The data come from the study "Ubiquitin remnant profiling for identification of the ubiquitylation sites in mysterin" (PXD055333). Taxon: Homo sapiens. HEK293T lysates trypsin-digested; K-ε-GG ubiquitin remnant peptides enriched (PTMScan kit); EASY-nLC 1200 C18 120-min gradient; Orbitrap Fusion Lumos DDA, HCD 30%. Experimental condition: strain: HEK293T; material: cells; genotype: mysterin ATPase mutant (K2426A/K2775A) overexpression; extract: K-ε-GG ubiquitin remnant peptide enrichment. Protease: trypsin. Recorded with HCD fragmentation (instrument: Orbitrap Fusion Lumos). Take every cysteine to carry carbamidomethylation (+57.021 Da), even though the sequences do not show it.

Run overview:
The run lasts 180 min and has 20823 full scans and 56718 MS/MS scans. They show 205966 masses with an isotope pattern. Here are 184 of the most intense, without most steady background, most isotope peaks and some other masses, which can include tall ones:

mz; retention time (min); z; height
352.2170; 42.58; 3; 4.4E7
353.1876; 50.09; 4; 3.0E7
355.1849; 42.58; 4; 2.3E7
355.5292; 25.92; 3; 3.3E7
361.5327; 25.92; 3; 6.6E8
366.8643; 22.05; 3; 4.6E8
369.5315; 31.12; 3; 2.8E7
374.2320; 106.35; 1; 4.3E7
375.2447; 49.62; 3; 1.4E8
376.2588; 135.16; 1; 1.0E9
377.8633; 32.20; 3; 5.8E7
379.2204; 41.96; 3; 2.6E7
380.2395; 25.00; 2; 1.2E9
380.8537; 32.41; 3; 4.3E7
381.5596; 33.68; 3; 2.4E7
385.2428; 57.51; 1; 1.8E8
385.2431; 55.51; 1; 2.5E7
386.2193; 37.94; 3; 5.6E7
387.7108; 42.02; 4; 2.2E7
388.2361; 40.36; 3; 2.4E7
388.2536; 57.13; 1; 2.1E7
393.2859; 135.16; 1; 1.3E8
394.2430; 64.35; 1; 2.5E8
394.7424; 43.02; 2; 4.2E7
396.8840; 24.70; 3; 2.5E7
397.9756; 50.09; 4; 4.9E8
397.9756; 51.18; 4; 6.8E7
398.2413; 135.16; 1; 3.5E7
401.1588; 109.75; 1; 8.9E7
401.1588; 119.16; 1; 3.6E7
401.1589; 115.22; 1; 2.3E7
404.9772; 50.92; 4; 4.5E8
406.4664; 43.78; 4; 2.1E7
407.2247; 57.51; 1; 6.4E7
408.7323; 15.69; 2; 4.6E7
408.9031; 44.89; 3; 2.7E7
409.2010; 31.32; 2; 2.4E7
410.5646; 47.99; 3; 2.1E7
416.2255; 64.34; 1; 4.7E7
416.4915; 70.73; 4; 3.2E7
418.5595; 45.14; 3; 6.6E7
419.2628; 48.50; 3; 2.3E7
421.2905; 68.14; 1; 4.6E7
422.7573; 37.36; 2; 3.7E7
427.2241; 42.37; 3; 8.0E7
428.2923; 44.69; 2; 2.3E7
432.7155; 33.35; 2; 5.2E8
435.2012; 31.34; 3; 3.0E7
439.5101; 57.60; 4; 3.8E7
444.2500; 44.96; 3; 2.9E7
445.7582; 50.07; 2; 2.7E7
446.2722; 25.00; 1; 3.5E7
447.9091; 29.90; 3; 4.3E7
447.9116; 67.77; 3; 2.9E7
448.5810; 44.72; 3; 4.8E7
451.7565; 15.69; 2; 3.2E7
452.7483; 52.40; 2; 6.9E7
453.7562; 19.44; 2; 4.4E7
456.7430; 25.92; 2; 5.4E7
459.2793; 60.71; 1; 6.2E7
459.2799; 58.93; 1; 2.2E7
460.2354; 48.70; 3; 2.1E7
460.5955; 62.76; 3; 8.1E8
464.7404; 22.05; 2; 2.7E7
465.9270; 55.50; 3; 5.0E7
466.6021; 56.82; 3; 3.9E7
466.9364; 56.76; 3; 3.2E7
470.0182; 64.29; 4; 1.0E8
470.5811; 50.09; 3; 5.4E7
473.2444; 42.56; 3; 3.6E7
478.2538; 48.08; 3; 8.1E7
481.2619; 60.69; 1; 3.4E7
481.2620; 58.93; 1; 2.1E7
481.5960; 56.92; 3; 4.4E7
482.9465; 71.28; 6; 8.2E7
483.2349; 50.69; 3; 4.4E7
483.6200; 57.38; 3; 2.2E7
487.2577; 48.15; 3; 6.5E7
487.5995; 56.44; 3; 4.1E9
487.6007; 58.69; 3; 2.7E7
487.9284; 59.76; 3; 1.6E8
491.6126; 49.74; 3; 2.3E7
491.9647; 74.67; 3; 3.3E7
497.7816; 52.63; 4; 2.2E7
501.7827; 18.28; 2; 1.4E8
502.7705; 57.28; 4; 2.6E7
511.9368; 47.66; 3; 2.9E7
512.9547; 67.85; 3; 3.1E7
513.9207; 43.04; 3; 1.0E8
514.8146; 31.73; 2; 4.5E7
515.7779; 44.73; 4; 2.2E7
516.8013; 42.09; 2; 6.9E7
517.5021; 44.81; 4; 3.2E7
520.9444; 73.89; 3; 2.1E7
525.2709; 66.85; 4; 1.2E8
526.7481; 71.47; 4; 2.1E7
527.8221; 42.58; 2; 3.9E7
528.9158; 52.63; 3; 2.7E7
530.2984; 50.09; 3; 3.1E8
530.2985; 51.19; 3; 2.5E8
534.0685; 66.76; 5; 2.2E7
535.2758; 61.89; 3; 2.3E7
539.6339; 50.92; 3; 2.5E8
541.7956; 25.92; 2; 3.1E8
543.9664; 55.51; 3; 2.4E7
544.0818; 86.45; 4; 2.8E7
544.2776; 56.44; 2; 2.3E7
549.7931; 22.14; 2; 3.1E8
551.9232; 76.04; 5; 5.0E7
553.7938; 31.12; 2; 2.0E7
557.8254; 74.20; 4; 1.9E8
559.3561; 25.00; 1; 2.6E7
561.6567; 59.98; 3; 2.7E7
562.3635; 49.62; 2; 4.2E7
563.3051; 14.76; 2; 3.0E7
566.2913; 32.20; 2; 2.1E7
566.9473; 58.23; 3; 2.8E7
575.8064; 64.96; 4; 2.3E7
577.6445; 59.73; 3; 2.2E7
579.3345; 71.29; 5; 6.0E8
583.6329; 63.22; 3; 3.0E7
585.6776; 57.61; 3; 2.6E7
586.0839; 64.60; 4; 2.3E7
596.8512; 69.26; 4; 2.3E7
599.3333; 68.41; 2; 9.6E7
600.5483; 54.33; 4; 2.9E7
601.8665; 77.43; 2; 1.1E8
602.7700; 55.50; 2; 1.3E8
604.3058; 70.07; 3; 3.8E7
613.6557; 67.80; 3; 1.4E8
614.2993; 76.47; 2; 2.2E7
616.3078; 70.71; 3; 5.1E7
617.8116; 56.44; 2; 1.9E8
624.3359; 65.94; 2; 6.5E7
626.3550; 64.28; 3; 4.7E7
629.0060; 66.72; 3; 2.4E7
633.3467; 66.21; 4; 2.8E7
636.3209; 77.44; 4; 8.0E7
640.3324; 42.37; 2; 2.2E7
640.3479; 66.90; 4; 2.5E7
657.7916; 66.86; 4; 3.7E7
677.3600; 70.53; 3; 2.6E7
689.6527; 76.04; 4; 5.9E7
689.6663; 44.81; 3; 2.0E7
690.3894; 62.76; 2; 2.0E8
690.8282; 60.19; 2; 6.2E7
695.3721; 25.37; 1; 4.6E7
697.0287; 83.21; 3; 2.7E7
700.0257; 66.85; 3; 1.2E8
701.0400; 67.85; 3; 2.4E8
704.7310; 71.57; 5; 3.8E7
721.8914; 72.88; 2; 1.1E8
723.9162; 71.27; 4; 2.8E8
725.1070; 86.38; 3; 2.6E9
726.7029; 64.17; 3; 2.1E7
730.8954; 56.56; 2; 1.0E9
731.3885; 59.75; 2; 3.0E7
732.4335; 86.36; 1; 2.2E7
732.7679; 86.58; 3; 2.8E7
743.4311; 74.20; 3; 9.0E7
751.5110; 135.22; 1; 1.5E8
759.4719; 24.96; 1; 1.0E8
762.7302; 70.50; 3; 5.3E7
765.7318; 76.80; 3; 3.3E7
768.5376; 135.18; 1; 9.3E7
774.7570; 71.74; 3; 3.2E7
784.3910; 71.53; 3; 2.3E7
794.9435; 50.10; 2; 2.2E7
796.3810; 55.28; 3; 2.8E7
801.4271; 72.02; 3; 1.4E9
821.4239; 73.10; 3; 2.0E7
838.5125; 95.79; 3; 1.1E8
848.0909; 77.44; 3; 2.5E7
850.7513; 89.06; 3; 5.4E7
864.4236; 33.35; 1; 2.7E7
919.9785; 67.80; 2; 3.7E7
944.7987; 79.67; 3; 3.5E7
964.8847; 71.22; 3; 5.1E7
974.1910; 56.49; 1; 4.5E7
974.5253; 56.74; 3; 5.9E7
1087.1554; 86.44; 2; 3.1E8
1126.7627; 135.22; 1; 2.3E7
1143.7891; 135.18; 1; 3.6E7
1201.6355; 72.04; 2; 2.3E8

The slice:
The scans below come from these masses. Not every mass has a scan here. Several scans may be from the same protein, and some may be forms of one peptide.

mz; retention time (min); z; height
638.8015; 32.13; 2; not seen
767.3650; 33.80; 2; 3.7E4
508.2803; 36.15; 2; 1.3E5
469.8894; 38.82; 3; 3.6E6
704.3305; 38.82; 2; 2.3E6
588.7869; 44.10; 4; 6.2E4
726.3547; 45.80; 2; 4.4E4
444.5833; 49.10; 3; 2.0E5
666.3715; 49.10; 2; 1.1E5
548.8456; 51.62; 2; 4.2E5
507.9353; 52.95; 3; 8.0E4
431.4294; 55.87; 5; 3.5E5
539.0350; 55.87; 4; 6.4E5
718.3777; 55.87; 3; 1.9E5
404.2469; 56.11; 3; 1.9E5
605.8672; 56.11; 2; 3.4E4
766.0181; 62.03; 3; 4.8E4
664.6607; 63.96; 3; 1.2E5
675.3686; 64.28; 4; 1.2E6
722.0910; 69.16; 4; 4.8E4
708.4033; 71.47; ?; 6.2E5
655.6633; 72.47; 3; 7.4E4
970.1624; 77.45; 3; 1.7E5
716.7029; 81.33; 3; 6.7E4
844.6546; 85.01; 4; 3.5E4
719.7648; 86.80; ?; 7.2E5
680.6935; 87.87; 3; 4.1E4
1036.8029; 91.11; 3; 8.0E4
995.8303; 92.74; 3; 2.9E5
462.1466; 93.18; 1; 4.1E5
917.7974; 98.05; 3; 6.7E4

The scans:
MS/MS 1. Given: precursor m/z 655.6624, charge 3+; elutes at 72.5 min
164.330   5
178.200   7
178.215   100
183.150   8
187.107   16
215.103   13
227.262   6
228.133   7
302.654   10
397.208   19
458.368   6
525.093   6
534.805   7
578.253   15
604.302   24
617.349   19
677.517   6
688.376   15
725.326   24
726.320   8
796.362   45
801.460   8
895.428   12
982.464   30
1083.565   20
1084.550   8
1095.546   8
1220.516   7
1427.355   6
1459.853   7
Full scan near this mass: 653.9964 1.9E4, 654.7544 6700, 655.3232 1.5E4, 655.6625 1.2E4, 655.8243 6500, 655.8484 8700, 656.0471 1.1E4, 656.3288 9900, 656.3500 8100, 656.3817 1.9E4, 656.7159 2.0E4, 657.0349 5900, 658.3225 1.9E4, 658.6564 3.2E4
Ranking: no reliable match
Several fragments fit a peptide of similar m/z: DVLSVAFSSDNR (2+), giving b2 (215.103) | y5 (578.253) | y6 (725.326) | y7 (796.362) | y8 (895.428) | y9 (982.464) | y10 (1095.546)

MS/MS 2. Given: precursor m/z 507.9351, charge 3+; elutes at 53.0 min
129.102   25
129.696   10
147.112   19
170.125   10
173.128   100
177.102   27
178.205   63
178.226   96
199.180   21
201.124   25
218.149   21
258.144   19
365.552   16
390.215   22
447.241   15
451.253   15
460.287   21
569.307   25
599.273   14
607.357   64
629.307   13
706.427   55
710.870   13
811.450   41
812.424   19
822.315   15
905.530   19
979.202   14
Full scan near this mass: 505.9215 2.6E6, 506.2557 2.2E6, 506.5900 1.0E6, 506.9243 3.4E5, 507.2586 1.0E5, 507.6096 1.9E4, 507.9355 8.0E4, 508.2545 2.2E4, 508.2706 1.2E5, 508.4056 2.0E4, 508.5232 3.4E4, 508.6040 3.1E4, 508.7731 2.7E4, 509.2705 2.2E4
Ranking:
1. SLEGTEAQVFK[GG]AK, 0.99
Annotated peaks: y1-H2O (129.102) | y1 (147.112) | a2 (173.128) | b2 (201.124) | y2 (218.149) | internal FK[GG] (390.215) | y3 (460.287) | b6-H2O (599.273) | y4 (607.357) | y5 (706.427) | y7 (905.530)

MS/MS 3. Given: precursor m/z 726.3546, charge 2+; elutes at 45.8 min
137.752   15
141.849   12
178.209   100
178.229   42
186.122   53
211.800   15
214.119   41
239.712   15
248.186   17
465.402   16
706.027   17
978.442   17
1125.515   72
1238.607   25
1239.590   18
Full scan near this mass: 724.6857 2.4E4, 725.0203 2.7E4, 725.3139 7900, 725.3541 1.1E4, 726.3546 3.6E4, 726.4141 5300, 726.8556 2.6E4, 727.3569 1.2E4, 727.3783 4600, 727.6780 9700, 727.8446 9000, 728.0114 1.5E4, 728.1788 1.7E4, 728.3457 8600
Ranking:
1. NVIFEDEEK[GG]SK, 0.80
2. NVIFEDEEKSK[GG], 0.10
Annotated peaks under the best match: a2 (186.122) | b2 (214.119) | y7 (978.442) | y8 (1125.515) | y9 (1238.607)

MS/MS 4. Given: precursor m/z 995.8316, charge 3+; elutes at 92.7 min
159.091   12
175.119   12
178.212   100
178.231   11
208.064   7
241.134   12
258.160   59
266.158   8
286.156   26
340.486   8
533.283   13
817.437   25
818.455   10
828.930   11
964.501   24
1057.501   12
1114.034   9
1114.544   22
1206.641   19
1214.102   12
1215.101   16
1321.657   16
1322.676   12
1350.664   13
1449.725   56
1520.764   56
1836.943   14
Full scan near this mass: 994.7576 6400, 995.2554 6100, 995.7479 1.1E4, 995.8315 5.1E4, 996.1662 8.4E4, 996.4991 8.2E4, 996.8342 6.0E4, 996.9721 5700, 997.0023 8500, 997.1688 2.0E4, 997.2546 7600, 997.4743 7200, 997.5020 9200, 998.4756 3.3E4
Ranking:
1. WVTTASLLDYDTVAGADK[GG]FGNICVVR, 0.90
Annotated peaks: immonium W (159.091) | y1 (175.119) | a2 (258.160) | b2 (286.156) | y4 (533.283) | y7 (817.437) | y8 (964.501) | y18++ (1057.501) | y19++ (1114.034) | y19++ iso1 (1114.544) | y9 (1206.641) | y21++ (1214.102) | y10 (1321.657) | y24++ (1350.664) | y12 (1449.725) | y13 (1520.764)

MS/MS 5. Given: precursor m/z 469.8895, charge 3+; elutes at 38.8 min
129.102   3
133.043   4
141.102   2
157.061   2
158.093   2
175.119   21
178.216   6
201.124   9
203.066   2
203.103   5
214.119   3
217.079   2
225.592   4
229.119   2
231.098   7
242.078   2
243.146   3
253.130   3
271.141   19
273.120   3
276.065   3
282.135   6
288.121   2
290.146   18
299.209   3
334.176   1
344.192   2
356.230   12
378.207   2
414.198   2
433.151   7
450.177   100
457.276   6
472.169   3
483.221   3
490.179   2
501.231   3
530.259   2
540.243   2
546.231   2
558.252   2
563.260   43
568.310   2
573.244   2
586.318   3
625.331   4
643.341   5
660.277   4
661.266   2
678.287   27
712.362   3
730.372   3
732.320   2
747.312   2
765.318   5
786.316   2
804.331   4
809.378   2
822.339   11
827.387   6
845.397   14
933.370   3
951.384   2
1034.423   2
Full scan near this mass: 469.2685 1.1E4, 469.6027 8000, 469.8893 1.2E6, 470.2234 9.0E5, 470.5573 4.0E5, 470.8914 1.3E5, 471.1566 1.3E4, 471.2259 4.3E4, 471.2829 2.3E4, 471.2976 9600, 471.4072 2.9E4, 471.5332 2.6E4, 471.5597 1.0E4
Ranking:
1. LK[GG]TEGSDLCDR, 0.99
Annotated peaks: immonium C(cam) (133.043) | y1-NH3 (158.093) | y1 (175.119) | internal DL-CO (201.124) | internal SD (203.066) | internal TE-CO (203.103) | y3-NH3++ (217.079) | y3++ (225.592) | internal DL (229.119) | internal TE (231.098) | y2-NH3 (273.120) | internal CD (276.065) | y4++ (282.135) | internal TEG (288.121) | y2 (290.146) | internal K[GG]T (344.192) | b2 (356.230) | b7-H2O++ (414.198) | y3-NH3 (433.151) | y3 (450.177) | b3 (457.276) | internal K[GG]TEG (530.259) | y4-NH3 (546.231) | y4 (563.260) | b4-H2O (568.310) | b4 (586.318) | b5-H2O (625.331) | b5 (643.341) | y5-H2O (660.277) | y5-NH3 (661.266) | y5 (678.287) | b6-H2O (712.362) | b6 (730.372) | y6-H2O (747.312) | y6 (765.318) | y7-H2O (804.331) | y7 (822.339) | b7-H2O (827.387) | b7 (845.397) | y8-H2O (933.370) | y8 (951.384) | y9-H2O (1034.423)

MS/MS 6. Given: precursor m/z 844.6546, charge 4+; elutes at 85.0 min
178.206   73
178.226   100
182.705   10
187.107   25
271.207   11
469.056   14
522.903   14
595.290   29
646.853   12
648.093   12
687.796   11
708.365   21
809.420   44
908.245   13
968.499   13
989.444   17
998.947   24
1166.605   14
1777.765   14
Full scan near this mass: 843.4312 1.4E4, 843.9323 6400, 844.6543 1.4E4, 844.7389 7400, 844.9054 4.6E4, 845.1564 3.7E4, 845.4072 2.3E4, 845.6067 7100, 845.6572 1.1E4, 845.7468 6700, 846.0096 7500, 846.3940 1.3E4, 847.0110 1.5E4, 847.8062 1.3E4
Ranking:
1. DVPAYSQDTFK[GG]VHYENNSPFLTITSMTR, 0.60
Annotated peaks: a2 (187.107) | y5 (595.290) | y6 (708.365) | y7 (809.420) | y10 (1166.605)

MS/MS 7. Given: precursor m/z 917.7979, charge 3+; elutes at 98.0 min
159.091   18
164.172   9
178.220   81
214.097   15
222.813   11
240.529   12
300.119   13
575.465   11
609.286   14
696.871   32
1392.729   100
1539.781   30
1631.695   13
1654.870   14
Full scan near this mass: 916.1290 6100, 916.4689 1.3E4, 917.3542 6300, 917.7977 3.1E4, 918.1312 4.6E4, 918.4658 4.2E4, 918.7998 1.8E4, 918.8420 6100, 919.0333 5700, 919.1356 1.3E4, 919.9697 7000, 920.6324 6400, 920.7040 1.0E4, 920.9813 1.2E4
Ranking:
1. WNSLEAPDSVLFPWDLK[GG]STYIR, 0.60
Annotated peaks: immonium W (159.091) | internal PDS (300.119) | y10++ (696.871) | y10 (1392.729) | y11 (1539.781)

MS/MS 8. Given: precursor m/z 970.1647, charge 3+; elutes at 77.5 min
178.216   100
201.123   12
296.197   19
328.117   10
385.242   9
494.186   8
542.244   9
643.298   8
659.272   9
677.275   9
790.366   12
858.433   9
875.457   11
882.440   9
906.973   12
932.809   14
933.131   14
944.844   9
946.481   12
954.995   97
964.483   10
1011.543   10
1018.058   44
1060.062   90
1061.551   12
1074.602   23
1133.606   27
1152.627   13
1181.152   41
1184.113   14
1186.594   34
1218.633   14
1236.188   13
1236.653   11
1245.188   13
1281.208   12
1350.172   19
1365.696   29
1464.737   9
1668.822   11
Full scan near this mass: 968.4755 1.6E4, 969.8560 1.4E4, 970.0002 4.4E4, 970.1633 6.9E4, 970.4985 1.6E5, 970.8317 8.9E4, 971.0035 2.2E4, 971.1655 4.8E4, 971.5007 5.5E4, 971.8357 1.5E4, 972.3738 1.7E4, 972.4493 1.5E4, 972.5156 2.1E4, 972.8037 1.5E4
Ranking:
1. LPDDTTFPLPPPRPK[GG]NVIFEDEEK, 0.30
2. LPDDTTFPLPPPRPKNVIFEDEEK[GG], 0.30
Annotated peaks under the best match: internal PDD (328.117) | b5 (542.244) | b6 (643.298) | internal PDDTTF (677.275) | b7 (790.366) | y15-NH3++ (946.481) | y15++ (954.995) | parent-NH3+++ (964.483) | y16++ (1011.543) | y17++ (1060.062) | y18++ (1133.606) | y19++ (1184.113)

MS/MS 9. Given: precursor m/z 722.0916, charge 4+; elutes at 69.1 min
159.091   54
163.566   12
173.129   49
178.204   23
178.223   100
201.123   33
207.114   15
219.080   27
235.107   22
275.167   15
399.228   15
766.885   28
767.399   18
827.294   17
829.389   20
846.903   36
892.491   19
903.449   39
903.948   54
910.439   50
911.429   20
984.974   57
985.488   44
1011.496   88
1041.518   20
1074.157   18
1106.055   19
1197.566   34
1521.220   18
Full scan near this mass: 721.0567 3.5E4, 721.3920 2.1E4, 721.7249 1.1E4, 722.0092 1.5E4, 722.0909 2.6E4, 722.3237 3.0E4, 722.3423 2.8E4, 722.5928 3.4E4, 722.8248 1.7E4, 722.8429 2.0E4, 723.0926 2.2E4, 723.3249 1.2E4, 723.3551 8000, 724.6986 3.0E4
Ranking:
1. SLEEGCQIYLCGTK[GG]SDLLEEDRR, 0.90
Annotated peaks: a2 (173.129) | b2 (201.123) | y12++ (766.885) | y13++ (846.903) | y14++ (903.449) | y14++ iso1 (903.948) | y15++ (984.974) | y16++ (1041.518)

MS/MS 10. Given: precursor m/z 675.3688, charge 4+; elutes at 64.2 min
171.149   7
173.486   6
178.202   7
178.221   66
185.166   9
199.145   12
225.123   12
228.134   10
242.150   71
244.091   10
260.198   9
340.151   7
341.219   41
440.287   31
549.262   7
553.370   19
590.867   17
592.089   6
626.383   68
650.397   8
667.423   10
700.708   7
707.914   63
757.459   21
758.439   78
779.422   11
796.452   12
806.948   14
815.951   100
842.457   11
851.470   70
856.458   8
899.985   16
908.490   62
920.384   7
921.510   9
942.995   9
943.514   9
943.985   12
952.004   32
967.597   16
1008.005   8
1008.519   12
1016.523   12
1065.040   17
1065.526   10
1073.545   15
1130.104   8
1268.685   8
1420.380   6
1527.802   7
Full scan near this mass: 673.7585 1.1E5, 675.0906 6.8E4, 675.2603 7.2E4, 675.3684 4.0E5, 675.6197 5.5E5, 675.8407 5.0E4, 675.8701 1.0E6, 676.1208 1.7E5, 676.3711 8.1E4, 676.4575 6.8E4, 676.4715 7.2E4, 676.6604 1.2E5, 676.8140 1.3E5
Ranking:
1. LQVVLNESNADTYAGRPLPSK[GG]AIK, 0.80
2. LQVVLNESNADTYAGRPLPSKAIK[GG], 0.20
Annotated peaks under the best match: internal VV-CO (171.149) | internal VV (199.145) | b2-NH3 (225.123) | internal QV (228.134) | b2 (242.150) | internal NE (244.091) | y2 (260.198) | b3 (341.219) | b4 (440.287) | b5 (553.370) | y10++ (590.867) | y11++ (626.383) | b6-NH3 (650.397) | b6 (667.423) | y12++ (707.914) | y6 (757.459) | y13++ (758.439) | b7-NH3 (779.422) | b7 (796.452) | y14-H2O++ (806.948) | y14++ (815.951) | y15-H2O++ (842.457) | y15++ (851.470) | y16-NH3++ (899.985) | y16++ (908.490) | y17-H2O++ (942.995) | y17++ (952.004) | y8 (967.597) | y18-NH3++ (1008.005) | y18++ (1016.523) | y19-NH3++ (1065.040) | y19++ (1073.545) | y20++ (1130.104)

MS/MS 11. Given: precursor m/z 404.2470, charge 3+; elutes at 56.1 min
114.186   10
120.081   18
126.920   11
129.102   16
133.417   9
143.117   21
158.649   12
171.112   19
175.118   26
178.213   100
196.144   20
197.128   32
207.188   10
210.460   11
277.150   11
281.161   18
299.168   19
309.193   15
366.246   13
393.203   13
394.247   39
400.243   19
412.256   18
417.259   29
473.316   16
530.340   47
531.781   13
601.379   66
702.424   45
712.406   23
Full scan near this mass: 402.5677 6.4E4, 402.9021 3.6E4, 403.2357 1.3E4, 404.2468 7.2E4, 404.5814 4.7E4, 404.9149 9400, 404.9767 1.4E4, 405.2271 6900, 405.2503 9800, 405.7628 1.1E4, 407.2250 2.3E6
Ranking:
1. QLGLPTALK[GG]R, 0.99
Annotated peaks: internal LG-CO (143.117) | internal LG (171.112) | y1 (175.118) | b3-H2O (281.161) | b3 (299.168) | b4-H2O (394.247) | y6++ (400.243) | b4 (412.256) | y2 (417.259) | y3 (530.340) | y4 (601.379) | y5 (702.424)

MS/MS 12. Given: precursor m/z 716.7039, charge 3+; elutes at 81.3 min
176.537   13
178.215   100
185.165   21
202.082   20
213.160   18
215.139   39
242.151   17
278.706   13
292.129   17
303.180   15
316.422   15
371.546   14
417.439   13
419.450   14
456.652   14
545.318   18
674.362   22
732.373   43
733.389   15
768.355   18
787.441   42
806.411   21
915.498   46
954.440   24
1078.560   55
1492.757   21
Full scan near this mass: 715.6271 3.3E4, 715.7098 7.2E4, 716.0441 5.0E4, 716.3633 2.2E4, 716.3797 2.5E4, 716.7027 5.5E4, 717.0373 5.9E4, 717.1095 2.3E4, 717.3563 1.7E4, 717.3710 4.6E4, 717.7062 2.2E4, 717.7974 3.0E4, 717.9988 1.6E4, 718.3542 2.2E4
Ranking:
1. ELLSNVDEGIYQLEK[GG]GAR, 0.90
Annotated peaks: a2 (215.139) | y3 (303.180) | y4 (545.318) | y5 (674.362) | y6 (787.441) | y7 (915.498) | y8 (1078.560) | y12 (1492.757)

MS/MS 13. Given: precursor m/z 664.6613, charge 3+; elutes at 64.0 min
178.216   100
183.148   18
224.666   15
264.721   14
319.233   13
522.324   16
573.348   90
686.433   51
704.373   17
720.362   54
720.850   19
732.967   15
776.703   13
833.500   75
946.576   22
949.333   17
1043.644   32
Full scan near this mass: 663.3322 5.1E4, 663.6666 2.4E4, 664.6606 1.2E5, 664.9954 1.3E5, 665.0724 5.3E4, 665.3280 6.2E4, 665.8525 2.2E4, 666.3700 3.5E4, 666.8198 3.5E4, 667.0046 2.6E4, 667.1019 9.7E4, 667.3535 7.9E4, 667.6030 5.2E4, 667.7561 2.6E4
Ranking:
1. GSNEEDTDTPLFIGK[GG]VR, 0.90
Annotated peaks: y8++ (522.324) | y4 (573.348) | y5 (686.433) | y6 (833.500) | y7 (946.576) | b9 (949.333) | y8 (1043.644)

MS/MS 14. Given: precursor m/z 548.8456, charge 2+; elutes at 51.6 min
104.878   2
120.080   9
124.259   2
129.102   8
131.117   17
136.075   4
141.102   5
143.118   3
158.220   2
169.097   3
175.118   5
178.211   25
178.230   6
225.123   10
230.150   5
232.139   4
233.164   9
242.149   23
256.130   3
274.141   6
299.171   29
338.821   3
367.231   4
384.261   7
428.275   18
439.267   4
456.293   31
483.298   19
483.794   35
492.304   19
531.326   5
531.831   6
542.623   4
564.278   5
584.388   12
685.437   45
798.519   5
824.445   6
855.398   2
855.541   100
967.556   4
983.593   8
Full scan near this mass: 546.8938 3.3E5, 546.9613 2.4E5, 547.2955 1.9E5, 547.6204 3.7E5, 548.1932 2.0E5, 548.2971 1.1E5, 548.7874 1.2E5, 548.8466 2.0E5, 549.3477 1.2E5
Ranking:
1. QLGLPTALKR, 0.60
2. LQGLPTALKR, 0.25
Annotated peaks under the best match: y1 (175.118) | b2-NH3 (225.123) | b2 (242.149) | b3 (299.171) | y8++ (428.275) | y6 (685.437) | y7 (798.519) | y8 (855.541)

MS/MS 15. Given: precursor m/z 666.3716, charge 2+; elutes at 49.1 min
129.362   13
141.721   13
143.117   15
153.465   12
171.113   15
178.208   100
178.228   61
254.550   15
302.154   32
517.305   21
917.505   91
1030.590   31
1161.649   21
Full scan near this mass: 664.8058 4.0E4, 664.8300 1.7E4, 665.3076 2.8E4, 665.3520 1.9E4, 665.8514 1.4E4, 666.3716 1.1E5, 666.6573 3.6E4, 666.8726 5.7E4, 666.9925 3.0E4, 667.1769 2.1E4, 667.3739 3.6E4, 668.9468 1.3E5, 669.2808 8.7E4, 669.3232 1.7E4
Ranking:
1. AVMISAIEK[GG]QK, 0.85
2. AVMISAIEKQK[GG], 0.05
Annotated peaks under the best match: a2 (143.117) | b2 (171.113) | b3 (302.154) | y3 (517.305) | y7 (917.505) | y8 (1030.590)

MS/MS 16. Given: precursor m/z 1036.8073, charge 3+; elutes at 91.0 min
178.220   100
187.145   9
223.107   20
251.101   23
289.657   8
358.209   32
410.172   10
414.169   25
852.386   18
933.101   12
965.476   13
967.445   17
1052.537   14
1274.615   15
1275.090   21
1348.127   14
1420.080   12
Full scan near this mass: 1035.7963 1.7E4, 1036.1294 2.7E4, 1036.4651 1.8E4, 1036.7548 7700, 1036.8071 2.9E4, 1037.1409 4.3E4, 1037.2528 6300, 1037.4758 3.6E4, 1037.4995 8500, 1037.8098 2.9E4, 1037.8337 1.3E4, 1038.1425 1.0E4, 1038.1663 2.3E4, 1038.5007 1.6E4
Ranking:
1. SYYFPVK[GG]NVIDGDLCEQFNSMEPNK, 0.60
Annotated peaks: a2 (223.107) | b2 (251.101) | y3 (358.209) | b3 (414.169) | y21++ (1274.615) | y22++ (1348.127)

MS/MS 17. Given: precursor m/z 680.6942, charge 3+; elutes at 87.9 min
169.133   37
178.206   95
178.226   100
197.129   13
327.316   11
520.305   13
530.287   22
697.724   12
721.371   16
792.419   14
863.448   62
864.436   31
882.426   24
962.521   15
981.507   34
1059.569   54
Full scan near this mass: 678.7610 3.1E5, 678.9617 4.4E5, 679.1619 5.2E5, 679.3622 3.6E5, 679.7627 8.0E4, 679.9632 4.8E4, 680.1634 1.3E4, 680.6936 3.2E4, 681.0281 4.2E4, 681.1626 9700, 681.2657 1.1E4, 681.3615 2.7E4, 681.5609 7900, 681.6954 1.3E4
Ranking:
1. LK[GG]YFDTVPVAAAMCVLK, 0.90
Annotated peaks: internal VP-CO (169.133) | internal VP (197.129) | y10++ (530.287) | y6 (721.371) | y7 (792.419) | y8 (863.448) | b6-H2O (864.436) | b6 (882.426) | y9 (962.521) | b7 (981.507) | y10 (1059.569)

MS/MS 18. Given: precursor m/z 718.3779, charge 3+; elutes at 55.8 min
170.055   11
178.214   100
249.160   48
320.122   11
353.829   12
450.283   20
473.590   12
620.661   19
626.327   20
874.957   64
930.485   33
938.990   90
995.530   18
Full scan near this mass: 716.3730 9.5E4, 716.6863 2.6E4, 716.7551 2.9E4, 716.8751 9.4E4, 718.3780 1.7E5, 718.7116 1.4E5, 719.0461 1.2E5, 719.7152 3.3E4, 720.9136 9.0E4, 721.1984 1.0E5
Ranking:
1. YLQSVRPLMK[GG]EEDFKR, 0.85
Annotated peaks: a2 (249.160) | y3 (450.283) | y14+++ (626.327) | y13++ (874.957) | y14-NH3++ (930.485) | y14++ (938.990) | y15++ (995.530)

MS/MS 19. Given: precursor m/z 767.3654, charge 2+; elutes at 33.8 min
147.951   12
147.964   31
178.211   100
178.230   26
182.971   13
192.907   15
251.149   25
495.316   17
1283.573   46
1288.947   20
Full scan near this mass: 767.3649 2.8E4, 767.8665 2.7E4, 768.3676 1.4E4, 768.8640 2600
Ranking:
1. IHQETFGK[GG]SGCR, 0.60
Annotated peaks: b2 (251.149) | y10 (1283.573)

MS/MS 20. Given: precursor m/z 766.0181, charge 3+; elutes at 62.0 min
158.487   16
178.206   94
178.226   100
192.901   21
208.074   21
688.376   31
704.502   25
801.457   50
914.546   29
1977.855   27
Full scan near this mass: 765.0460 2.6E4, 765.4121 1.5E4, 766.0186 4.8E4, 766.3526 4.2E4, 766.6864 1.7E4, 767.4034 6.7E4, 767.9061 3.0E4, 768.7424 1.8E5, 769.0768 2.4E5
Ranking:
1. LKDEDDEDDCFILEK[GG]AAR, 0.60
Annotated peaks: y5 (688.376) | y6 (801.457) | y7 (914.546)

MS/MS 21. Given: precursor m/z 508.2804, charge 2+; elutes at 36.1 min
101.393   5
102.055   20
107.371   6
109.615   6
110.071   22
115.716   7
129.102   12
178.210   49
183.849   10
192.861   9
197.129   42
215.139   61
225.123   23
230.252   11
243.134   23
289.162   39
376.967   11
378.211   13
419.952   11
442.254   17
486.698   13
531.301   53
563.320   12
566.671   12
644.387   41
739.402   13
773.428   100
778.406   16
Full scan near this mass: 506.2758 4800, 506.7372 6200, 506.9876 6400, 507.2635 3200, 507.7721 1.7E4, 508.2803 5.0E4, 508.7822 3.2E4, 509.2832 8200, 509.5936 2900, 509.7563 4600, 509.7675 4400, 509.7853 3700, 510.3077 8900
Ranking:
1. EIELK[GG]NR, 0.98
Annotated peaks: a1 (102.055) | a2 (215.139) | b2-H2O (225.123) | b2 (243.134) | y2 (289.162) | y5-H2O++ (378.211) | y3 (531.301) | y4 (644.387) | y5 (773.428)

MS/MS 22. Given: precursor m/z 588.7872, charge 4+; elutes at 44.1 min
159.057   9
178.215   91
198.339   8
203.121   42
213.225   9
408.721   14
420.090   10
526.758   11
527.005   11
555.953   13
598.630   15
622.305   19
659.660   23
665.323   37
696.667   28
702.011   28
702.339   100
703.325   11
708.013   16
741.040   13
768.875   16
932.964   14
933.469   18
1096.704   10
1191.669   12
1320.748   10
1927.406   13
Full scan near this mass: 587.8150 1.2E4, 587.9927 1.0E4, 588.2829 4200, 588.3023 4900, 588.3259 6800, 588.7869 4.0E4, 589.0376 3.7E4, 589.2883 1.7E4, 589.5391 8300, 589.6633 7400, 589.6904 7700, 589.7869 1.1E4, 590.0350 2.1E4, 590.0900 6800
Ranking: unassigned

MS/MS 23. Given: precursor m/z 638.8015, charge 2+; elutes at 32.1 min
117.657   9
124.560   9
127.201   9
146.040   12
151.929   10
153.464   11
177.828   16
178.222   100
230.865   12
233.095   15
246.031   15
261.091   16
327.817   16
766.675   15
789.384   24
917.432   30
Ranking:
1. EMVQEDQK[GG]R, 0.90
Annotated peaks: a2 (233.095) | b2 (261.091) | y5 (789.384) | y6 (917.432)

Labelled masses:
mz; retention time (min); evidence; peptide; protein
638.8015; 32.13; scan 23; EMVQEDQK[GG]R; GGA1
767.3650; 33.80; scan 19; IHQETFGK[GG]SGCR (uncertain); SF3B3, if the peptide is right
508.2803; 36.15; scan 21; EIELK[GG]NR; SRSF9
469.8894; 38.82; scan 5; LK[GG]TEGSDLCDR; RPN1
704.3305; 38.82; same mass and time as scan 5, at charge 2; LK[GG]TEGSDLCDR; RPN1
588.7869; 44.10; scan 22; unassigned; -
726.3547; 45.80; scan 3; NVIFEDEEK[GG]SK (site uncertain); GGA1
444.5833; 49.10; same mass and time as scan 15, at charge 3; AVMISAIEK[GG]QK (site uncertain); SF3B3
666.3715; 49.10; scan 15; AVMISAIEK[GG]QK (site uncertain); SF3B3
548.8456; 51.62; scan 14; QLGLPTALKR (uncertain); MRTO4, if the peptide is right
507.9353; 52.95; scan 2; SLEGTEAQVFK[GG]AK; FLII
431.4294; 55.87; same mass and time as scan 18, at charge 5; YLQSVRPLMK[GG]EEDFKR; CPT1A
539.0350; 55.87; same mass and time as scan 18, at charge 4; YLQSVRPLMK[GG]EEDFKR; CPT1A
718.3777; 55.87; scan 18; YLQSVRPLMK[GG]EEDFKR; CPT1A
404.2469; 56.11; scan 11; QLGLPTALK[GG]R; MRTO4
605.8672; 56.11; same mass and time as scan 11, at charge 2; QLGLPTALK[GG]R; MRTO4
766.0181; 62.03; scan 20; LKDEDDEDDCFILEK[GG]AAR (uncertain); SMCHD1, if the peptide is right
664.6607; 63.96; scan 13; GSNEEDTDTPLFIGK[GG]VR; SMCHD1
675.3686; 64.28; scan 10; LQVVLNESNADTYAGRPLPSK[GG]AIK (site uncertain); SMCHD1
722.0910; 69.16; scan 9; SLEEGCQIYLCGTK[GG]SDLLEEDRR; RAB24
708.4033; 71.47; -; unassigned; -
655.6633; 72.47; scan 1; unassigned; -
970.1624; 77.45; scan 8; LPDDTTFPLPPPRPK[GG]NVIFEDEEK (only a guess); GGA1, if the peptide is right
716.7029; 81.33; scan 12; ELLSNVDEGIYQLEK[GG]GAR; ARHGEF2
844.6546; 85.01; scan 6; DVPAYSQDTFK[GG]VHYENNSPFLTITSMTR (uncertain); RPN1, if the peptide is right
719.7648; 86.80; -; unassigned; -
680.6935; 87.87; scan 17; LK[GG]YFDTVPVAAAMCVLK; SF3B3
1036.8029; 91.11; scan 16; SYYFPVK[GG]NVIDGDLCEQFNSMEPNK (uncertain); SF3B3, if the peptide is right
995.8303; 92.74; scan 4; WVTTASLLDYDTVAGADK[GG]FGNICVVR; SF3B3
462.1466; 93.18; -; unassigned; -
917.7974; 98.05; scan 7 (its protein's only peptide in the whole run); WNSLEAPDSVLFPWDLK[GG]STYIR (uncertain); IREB2, if the peptide is right (rests on one peptide)

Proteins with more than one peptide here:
- Scans 3 and 23: 2 peptides of ADP-ribosylation factor-binding protein GGA1 (GGA1, Q9UJY5). These scans cover residues 166-176 and 199-207 of its 639 residues. Scan 8 may belong here too.
- Scans 4, 15 and 17: 3 peptides of Splicing factor 3B subunit 3 (SF3B3, Q15393). These scans cover residues 129-139, 327-343 and 1032-1057 of its 1217 residues. Scans 16 and 19 may belong here too.
- Scans 10 and 13: 2 peptides of Structural maintenance of chromosomes flexible hinge domain-containing protein 1 (SMCHD1, A6NHR9). These scans cover residues 792-815 and 1543-1559 of its 2005 residues. Scan 20 may belong here too.